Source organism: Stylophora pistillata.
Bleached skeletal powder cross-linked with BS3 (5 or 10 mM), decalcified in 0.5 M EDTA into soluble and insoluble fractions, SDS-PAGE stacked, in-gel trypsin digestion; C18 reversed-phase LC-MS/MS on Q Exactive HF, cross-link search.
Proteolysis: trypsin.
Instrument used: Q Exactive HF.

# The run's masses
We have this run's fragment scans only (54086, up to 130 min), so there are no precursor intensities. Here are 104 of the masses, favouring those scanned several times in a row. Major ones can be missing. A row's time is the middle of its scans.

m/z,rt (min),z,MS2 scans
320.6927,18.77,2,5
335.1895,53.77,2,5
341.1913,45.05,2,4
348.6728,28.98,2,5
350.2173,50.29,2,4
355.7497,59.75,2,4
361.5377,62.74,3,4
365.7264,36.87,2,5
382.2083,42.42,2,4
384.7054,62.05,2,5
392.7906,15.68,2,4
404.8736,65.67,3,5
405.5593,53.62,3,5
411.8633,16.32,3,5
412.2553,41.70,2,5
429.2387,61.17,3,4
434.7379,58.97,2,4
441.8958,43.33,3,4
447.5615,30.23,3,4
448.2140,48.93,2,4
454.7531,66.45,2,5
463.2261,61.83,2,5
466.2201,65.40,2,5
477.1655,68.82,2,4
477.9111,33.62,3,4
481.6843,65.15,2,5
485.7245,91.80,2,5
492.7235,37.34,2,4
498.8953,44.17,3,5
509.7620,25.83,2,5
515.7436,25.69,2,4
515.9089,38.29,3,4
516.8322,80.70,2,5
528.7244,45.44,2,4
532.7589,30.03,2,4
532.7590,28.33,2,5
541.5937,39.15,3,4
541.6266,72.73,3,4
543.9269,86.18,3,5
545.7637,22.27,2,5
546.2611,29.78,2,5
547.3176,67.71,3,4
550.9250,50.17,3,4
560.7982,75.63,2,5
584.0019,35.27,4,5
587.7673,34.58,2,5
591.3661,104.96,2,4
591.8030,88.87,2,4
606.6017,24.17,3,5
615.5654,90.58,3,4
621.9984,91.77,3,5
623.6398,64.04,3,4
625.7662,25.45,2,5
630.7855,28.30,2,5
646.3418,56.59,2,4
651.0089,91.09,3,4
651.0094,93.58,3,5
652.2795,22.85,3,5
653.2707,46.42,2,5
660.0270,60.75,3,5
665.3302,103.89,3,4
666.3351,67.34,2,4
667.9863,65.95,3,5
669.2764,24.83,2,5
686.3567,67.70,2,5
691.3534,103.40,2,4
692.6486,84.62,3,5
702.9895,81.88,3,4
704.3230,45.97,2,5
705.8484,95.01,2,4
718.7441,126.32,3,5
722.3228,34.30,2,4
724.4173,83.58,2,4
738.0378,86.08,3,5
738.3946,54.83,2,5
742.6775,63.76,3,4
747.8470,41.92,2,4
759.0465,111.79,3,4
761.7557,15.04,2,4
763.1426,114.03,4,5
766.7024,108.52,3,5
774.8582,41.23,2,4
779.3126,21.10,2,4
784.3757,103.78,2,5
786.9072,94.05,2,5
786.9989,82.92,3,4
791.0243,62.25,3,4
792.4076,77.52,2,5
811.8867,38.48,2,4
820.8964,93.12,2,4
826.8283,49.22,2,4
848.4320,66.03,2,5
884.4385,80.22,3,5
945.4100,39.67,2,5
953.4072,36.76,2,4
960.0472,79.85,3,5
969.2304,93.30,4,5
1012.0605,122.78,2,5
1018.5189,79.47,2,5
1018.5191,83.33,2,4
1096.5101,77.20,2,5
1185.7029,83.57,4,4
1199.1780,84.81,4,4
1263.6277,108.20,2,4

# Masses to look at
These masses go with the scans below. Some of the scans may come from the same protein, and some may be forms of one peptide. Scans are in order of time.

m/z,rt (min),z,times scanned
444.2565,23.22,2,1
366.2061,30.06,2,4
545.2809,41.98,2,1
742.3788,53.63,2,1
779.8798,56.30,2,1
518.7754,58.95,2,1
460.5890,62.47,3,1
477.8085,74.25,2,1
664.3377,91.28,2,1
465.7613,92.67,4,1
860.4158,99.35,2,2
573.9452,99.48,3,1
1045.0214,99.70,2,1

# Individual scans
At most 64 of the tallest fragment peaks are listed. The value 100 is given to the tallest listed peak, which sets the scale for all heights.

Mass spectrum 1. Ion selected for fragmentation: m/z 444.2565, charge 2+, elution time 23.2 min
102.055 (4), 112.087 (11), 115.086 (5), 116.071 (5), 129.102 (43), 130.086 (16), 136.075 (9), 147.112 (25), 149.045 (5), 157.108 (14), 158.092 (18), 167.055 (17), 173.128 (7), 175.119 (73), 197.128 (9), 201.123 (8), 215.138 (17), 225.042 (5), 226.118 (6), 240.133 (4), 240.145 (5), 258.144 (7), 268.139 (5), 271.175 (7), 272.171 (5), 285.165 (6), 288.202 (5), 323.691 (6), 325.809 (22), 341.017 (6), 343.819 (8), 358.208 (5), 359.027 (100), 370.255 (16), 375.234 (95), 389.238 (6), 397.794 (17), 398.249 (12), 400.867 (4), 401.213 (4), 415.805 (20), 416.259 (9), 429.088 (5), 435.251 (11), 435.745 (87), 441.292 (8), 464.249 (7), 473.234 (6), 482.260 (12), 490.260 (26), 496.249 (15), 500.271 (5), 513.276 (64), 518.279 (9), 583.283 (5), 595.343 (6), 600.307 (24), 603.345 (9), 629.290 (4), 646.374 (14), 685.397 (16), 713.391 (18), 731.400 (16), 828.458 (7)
Fragment matches: {"y1+ +R": 175.119, "y2+ +L": 288.202, "y3+ +S": 375.234, "y4+ +D": 490.260, "y5+ +L": 603.345, "y7+ +AG": 731.400, "b3+ +RAG": 285.165, "b4+ +L": 398.249, "b5+ +D": 513.276, "b6+ +S": 600.307, "b7+ +L": 713.391, "y1-H2O+": 157.108, "y1-NH3+": 158.092, "y2-NH3+": 271.175, "y3-NH3+": 358.208, "y4-NH3+": 473.234, "b3-NH3+": 268.139, "b5-NH3+": 496.249, "b6-NH3+": 583.283, "a4+": 370.255, "a7+": 685.397, "p-H2O++": 435.251, "p-NH3++": 435.745, "int SL-CO": 173.128, "int SL": 201.123, "imm. R-NH3": 112.087}
Candidate: RAGLDSLR - strong, 90%; RQVESLR - very weak, 5%
Protein: Extracellular calcium-sensing receptor (CASR, A0A2B4SN39)

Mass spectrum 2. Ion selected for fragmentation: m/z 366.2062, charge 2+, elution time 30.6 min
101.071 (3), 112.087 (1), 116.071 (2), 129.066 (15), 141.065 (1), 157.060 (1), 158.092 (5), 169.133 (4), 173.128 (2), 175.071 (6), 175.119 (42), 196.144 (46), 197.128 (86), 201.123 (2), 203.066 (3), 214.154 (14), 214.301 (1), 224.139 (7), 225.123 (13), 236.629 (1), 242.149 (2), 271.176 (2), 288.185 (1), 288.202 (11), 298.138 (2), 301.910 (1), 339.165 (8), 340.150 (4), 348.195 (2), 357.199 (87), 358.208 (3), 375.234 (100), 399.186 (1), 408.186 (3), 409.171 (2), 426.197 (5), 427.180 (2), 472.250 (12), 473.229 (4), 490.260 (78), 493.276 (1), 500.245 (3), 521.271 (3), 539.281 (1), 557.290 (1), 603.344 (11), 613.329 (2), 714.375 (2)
Fragment matches: {"y1+ +R": 175.119, "y2+ +L": 288.202, "y3+ +S": 375.234, "y4+ +D": 490.260, "y5+ +L": 603.344, "b2+ +AG": 129.066, "b3+ +L": 242.149, "b6+ +DSL": 557.290, "y1-NH3+": 158.092, "y2-NH3+": 271.176, "y3-NH3+": 358.208, "y4-H2O+": 472.250, "y4-NH3+": 473.229, "y4-H2O++": 236.629, "b3-H2O+": 224.139, "b4-H2O+": 339.165, "b5-H2O+": 426.197, "b6-H2O+": 539.281, "a2+": 101.071, "a3+": 214.154, "p-H2O++": 357.199, "int SL-CO": 173.128, "int DS-CO": 175.071, "int SL": 201.123, "int DS": 203.066, "imm. R-NH3": 112.087}
Candidate: AGLDSLR - weak, 45%; AGLDSIR - weak, 45%
Protein: Extracellular calcium-sensing receptor (CASR, A0A2B4SN39)

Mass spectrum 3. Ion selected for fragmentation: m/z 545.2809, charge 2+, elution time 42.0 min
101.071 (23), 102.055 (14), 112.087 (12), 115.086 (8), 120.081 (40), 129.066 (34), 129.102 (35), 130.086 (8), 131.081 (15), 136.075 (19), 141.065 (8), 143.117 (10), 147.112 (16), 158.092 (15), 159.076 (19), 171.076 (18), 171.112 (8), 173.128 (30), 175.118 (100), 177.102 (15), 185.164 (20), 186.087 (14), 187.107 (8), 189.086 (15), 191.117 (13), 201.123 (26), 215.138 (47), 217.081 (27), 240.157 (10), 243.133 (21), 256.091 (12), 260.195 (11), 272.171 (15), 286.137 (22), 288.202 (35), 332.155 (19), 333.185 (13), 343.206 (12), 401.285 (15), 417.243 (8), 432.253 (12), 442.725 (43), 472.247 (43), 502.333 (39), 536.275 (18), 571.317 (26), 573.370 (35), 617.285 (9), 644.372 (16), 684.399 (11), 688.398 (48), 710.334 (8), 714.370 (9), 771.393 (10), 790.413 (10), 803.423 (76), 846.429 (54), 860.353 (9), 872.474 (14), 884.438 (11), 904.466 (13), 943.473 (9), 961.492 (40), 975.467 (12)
Fragment matches: {"y1+ +R": 175.118, "y2+ +I": 288.202, "y3+ +L": 401.285, "y4+ +T": 502.333, "y5+ +A": 573.370, "y6+ +D": 688.398, "y7+ +D": 803.423, "y8+ +T": 904.466, "y9+ +G": 961.492, "b2+ +GA": 129.066, "b3+ +G": 186.087, "y9-H2O+": 943.473, "y9-H2O++": 472.247, "a2+": 101.071, "a3+": 158.092, "p-H2O++": 536.275, "int GT-CO": 131.081, "int GT-H2O": 141.065, "int GT": 159.076, "int TD-CO": 189.086, "int TL": 215.138, "int TD": 217.081, "imm. R-NH3": 112.087}
Candidate: GAGTDDATLIR - very strong, 99%
Protein: Annexin (ANXA7, A0A2B4SSD9)

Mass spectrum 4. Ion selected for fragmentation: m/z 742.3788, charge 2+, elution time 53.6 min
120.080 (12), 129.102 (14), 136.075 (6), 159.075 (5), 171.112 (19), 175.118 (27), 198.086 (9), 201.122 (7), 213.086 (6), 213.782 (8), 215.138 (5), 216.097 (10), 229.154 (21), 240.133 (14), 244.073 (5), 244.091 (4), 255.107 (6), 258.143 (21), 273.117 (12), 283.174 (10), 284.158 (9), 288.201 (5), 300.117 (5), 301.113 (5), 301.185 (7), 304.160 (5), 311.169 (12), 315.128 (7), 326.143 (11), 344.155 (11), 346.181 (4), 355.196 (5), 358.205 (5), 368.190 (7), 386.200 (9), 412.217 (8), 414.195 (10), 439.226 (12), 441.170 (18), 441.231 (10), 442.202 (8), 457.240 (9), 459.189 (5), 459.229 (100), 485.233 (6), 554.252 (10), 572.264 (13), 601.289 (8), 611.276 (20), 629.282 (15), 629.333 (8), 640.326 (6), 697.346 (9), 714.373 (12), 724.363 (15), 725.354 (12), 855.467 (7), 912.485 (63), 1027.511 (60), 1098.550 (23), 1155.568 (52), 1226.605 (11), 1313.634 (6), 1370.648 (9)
Fragment matches: -
Candidate: unknown

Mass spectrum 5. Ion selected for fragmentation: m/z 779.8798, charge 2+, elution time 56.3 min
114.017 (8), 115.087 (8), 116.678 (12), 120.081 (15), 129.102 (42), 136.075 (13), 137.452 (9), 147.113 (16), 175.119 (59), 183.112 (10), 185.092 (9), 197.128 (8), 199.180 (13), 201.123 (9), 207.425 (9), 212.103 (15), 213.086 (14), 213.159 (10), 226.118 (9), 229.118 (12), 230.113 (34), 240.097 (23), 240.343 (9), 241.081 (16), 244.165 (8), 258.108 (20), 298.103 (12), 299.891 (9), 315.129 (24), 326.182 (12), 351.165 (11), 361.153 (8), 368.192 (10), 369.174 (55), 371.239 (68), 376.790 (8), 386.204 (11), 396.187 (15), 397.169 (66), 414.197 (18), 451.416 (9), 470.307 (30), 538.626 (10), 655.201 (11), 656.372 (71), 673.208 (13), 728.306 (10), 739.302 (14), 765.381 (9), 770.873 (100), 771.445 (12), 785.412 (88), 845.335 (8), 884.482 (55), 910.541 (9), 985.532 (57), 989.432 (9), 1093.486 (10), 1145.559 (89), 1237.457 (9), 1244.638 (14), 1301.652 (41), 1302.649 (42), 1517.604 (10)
Fragment matches: -
Candidate: unidentified

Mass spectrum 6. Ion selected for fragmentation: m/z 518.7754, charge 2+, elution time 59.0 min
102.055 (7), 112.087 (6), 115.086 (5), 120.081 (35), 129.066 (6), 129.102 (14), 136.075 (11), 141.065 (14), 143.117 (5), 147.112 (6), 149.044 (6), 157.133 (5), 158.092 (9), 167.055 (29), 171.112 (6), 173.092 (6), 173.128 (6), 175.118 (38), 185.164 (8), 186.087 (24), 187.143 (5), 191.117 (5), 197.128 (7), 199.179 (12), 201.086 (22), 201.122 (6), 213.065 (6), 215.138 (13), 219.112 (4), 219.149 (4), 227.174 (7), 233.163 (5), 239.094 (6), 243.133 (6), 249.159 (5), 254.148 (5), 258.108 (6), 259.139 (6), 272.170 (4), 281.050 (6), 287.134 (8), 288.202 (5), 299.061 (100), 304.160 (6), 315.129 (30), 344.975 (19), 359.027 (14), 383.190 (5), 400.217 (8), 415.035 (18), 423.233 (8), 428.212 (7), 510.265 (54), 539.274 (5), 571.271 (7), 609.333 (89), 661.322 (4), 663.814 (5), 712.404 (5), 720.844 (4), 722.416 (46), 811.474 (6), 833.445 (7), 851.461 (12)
Fragment matches: -
Candidate: no confident match

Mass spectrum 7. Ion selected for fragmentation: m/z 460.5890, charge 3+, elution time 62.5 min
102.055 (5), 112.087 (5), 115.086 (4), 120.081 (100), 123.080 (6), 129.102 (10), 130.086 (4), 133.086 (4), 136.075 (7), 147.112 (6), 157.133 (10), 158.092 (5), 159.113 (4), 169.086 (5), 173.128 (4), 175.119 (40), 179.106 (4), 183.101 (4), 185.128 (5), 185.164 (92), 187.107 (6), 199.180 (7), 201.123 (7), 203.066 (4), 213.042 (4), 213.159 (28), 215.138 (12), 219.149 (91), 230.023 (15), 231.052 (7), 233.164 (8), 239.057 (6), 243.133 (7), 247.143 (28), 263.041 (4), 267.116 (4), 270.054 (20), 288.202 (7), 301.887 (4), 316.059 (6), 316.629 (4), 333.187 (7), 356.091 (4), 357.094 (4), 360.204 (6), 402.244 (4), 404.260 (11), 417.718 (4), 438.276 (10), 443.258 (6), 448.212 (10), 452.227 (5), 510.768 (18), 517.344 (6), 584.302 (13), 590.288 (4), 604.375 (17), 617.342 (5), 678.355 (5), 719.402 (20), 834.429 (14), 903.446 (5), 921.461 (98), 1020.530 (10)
Fragment matches: {"y1+ +R": 175.119, "y3+ +TK": 404.260, "y4+ +I": 517.344, "y5+ +S": 604.375, "y6+ +D": 719.402, "y6++": 360.204, "y7+ +D": 834.429, "y7++": 417.718, "y8+ +S": 921.461, "y9+ +V": 1020.530, "y9++": 510.768, "y10++ +F": 584.302, "b2+ +LV": 213.159, "y1-NH3+": 158.092, "y8-H2O+": 903.446, "y8-H2O++": 452.227, "a2+": 185.164, "int VS-CO": 159.113, "int SI-CO": 173.128, "int VS": 187.107, "int SI": 201.123, "int SD": 203.066, "int IT": 215.138, "int VF-CO": 219.149, "int VF": 247.143, "imm. R-NH3": 112.087, "imm. F": 120.081}
Candidate: LVFVSDDSITKR - moderate, 75%

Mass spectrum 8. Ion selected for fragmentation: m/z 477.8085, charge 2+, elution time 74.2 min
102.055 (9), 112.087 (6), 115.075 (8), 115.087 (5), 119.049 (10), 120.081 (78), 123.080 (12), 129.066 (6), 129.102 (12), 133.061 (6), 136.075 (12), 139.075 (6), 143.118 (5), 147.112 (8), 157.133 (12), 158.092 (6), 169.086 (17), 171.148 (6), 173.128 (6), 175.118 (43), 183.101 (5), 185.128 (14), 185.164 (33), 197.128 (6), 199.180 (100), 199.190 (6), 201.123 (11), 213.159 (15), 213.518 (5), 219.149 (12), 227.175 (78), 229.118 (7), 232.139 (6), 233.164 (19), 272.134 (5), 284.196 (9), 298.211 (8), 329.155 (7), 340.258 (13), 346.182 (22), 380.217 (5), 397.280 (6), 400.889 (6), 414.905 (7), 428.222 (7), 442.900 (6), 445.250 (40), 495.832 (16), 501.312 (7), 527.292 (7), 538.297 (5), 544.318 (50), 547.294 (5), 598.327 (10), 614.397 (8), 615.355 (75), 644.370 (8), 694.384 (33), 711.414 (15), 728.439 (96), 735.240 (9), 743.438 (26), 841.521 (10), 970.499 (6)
Fragment matches: {"y1+ +N": 133.061, "y3+ +GR": 346.182, "y4+ +V": 445.250, "y5+ +V": 544.318, "y6+ +A": 615.355, "y7+ +L": 728.439, "y8+ +L": 841.521, "b2+ +LL": 227.175, "b3+ +L": 340.258, "y2-NH3+": 272.134, "y3-NH3+": 329.155, "y4-NH3+": 428.222, "y5-NH3+": 527.292, "y6-NH3+": 598.327, "y7-NH3+": 711.414, "a2+": 199.180, "int LA-CO": 157.133, "int LA": 185.128, "int LAV": 284.196, "int LLA": 298.211, "int LLAV": 397.280, "imm. R-NH3": 112.087}
Candidate: LLLAVVGRN - very strong, 99%
Protein: Annexin (ANXA7, A0A2B4SSD9)

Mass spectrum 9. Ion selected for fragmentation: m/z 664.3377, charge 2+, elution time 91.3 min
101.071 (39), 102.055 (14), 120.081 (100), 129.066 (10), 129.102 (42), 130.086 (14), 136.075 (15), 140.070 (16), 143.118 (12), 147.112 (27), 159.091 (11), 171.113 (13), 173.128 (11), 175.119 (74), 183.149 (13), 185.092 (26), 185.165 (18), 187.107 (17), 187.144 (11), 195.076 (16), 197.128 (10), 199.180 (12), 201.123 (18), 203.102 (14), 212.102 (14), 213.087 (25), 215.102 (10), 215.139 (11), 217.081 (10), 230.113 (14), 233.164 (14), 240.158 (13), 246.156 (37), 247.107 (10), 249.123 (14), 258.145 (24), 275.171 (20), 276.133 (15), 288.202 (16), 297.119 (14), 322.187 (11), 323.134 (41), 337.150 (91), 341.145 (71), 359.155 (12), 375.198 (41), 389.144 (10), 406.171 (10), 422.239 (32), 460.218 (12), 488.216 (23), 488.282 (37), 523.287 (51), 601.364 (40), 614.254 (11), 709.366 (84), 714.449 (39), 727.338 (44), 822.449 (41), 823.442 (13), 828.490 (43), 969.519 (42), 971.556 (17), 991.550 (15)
Fragment matches: {"y1+ +K": 147.112, "y2+ +Q": 275.171, "y3+ +F": 422.239, "y4+ +T": 523.287, "y5+ +W": 709.366, "y6+ +I": 822.449, "y7+ +F": 969.519, "b3+ +ETQ": 359.155, "y1-H2O+": 129.102, "y1-NH3+": 130.086, "y2-NH3+": 258.145, "b2-H2O+": 213.087, "b3-H2O+": 341.145, "b4-H2O+": 488.216, "a1+": 102.055, "a2+": 203.102, "imm. Q": 101.071, "imm. F": 120.081, "imm. W": 159.091}
Candidate: ETQFIWTFQK - very strong, 99%
Protein: UPF0577 protein KIAA1324-like (AWC38_SpisGene5271, A0A2B4SJ47)

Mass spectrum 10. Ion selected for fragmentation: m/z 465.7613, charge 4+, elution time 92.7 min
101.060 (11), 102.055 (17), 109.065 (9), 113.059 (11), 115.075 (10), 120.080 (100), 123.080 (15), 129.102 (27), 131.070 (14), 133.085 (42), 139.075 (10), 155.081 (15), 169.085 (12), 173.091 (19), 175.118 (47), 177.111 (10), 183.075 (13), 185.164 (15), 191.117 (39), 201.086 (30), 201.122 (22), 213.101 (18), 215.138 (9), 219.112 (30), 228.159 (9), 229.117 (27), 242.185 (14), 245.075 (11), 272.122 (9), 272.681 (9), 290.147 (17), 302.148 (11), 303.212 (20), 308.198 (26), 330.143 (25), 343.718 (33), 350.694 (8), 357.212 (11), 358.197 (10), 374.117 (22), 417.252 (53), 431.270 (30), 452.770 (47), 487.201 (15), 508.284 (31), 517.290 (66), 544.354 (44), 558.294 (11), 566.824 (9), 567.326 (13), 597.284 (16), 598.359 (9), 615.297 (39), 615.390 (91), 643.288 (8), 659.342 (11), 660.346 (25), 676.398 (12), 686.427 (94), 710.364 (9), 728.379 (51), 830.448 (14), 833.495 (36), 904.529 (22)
Fragment matches: {"y1+ +R": 175.118, "y4+ +KAG": 431.270, "y5+ +L": 544.354, "y5++": 272.681, "y6+ +A": 615.390, "y6++": 308.198, "b2+ +TV": 201.122, "y6-NH3+": 598.359, "imm. E": 102.055}
Candidate: TVNNEWGTTKIALKAGR via the M+1 peak - moderate, 75%
Protein: UPF0577 protein KIAA1324-like (AWC38_SpisGene5271, A0A2B4SJ47), if the peptide is right

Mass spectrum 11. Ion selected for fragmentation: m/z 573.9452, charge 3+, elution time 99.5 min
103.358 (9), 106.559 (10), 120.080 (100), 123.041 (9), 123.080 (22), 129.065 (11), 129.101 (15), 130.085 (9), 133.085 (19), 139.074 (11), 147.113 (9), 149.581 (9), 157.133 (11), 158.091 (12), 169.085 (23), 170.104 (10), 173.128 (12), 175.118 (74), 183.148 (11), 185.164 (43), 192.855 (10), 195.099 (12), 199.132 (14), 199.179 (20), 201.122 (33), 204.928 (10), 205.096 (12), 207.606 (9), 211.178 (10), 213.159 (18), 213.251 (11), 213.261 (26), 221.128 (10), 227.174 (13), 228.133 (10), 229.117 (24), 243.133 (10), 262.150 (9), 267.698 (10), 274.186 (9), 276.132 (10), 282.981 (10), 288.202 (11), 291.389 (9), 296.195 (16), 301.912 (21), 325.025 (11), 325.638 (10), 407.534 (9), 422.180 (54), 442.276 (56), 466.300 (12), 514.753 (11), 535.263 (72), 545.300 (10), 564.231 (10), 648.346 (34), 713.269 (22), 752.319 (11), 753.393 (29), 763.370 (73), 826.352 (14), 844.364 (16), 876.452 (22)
Fragment matches: {"y1+ +R": 175.118, "y2+ +S": 262.150, "y3+ +C(cam)": 422.180, "y4+ +L": 535.263, "y5+ +I": 648.346, "y6+ +D": 763.370, "y7+ +I": 876.452, "b2+ +GA": 129.065, "b9+": 844.364, "b8-H2O+": 713.269, "b9-H2O+": 826.352, "a3+": 158.091}
Candidate: GAGTDEEALIDILC(cam)SR - very strong, 99%
Protein: Annexin (ANXA7, A0A2B4SSD9)

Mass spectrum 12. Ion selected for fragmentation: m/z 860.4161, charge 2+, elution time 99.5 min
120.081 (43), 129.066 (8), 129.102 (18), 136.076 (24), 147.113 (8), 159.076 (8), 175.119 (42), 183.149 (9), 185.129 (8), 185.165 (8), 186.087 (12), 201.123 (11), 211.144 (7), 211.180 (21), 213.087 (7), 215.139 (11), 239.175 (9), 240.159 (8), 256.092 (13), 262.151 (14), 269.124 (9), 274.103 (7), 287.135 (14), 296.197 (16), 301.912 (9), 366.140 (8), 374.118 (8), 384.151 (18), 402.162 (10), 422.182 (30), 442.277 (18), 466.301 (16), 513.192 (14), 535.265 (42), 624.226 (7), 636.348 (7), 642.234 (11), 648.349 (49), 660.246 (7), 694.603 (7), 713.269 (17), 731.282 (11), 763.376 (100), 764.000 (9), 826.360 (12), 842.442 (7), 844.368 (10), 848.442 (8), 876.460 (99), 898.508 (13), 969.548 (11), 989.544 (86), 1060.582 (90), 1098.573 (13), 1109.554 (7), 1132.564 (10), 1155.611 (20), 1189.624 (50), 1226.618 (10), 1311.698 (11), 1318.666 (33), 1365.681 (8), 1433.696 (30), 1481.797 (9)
Same neutral mass as scan 11, in a different charge state and at about the same time. The peaks in common include that scan's b9+, y1+, y2+, y3+, y4+, y5+, y6+ and y7+.
Fragment matches: {"y1+ +R": 175.119, "y2+ +S": 262.151, "y3+ +C(cam)": 422.182, "y4+ +L": 535.265, "y5+ +I": 648.349, "y6+ +D": 763.376, "y7+ +I": 876.460, "y8+ +L": 989.544, "y9+ +A": 1060.582, "y10+ +E": 1189.624, "y11+ +E": 1318.666, "y12+ +D": 1433.696, "b2+ +GA": 129.066, "b3+ +G": 186.087, "b4+ +T": 287.135, "b5+ +D": 402.162, "b7+ +EE": 660.246, "b8+ +A": 731.282, "b9+ +L": 844.368, "b4-H2O+": 269.124, "b5-H2O+": 384.151, "b6-H2O+": 513.192, "b7-H2O+": 642.234, "b8-H2O+": 713.269, "b9-H2O+": 826.360, "int GT": 159.076, "int AL": 185.129, "int GTD-H2O": 256.092, "int GTD": 274.103, "int DEE": 374.118}
Candidate: GAGTDEEALIDILC(cam)SR - very strong, 99%
Protein: Annexin (ANXA7, A0A2B4SSD9)

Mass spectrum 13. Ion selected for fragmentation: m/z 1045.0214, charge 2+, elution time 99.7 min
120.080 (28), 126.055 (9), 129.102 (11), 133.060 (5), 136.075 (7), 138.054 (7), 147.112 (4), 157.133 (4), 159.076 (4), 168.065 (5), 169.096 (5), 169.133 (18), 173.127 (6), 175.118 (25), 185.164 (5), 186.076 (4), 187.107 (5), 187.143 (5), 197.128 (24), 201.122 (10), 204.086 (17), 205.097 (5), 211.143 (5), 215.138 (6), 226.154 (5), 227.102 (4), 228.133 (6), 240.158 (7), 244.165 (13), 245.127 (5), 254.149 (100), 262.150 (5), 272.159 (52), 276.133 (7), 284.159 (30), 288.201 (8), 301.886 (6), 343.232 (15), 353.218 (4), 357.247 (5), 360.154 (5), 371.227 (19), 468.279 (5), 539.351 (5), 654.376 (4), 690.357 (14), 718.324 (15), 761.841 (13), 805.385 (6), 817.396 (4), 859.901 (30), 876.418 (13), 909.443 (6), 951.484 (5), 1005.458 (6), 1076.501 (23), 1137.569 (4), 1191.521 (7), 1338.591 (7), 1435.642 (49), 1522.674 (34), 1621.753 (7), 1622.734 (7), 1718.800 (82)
Fragment matches: {"y1+ +R": 175.118, "y2+ +L": 288.201, "y5+ +C(cam)EL": 690.357, "y6+ +D": 805.385, "y7+ +A": 876.418, "y8+ +E": 1005.458, "y9+ +A": 1076.501, "y10+ +D": 1191.521, "y11+ +F": 1338.591, "y12+ +P": 1435.642, "y12++": 718.324, "y13+ +S": 1522.674, "y13++": 761.841, "y14+ +V": 1621.753, "y15+ +P": 1718.800, "y15++": 859.901, "y16++ +V": 909.443, "b2+ +GT": 159.076, "b3+ +I": 272.159, "b4+ +V": 371.227, "b5+ +P": 468.279, "b7+ +VS": 654.376, "b3-H2O+": 254.149, "b4-H2O+": 353.218, "a3+": 244.165, "a4+": 343.232, "int VS-H2O": 169.096, "int VP-CO": 169.133, "int VS": 187.107, "int TI-CO": 187.143, "int VP": 197.128, "int TI": 215.138, "int PF": 245.127, "int PVS": 284.159, "int PFD": 360.154, "imm. F": 120.080}
Candidate: GTIVPVSPFDAEADC(cam)ELLR - very strong, 99%
Protein: Annexin (ANXA7, A0A2B4SSD9)

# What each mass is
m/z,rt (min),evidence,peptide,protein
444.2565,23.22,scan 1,RAGLDSLR,CASR
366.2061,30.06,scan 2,AGLDSLR (I or L uncertain),CASR
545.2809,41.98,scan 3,GAGTDDATLIR,ANXA7
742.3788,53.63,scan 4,no label,-
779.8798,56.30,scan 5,no label,-
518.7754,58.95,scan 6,no label,-
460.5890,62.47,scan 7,LVFVSDDSITKR (uncertain),-
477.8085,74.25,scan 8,LLLAVVGRN,ANXA7
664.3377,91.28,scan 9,ETQFIWTFQK,UPF0577 protein KIAA1324-like (A0A2B4SJ47)
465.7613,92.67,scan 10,TVNNEWGTTKIALKAGR via the M+1 peak (uncertain),"UPF0577 protein KIAA1324-like (A0A2B4SJ47), if the peptide is right"
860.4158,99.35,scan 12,GAGTDEEALIDILC(cam)SR,ANXA7
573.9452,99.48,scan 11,GAGTDEEALIDILC(cam)SR,ANXA7
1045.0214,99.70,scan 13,GTIVPVSPFDAEADC(cam)ELLR,ANXA7

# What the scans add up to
- Scans 1 and 2: 2 peptides of Extracellular calcium-sensing receptor (CASR, A0A2B4SN39). These scans cover residues 234-241 of its 950 residues.
- Scans 3, 8, 11, 12 and 13: 4 peptides of Annexin (ANXA7, A0A2B4SSD9). These scans cover residues 234-252, 329-344, 488-498 and 538-546 of its 546 residues.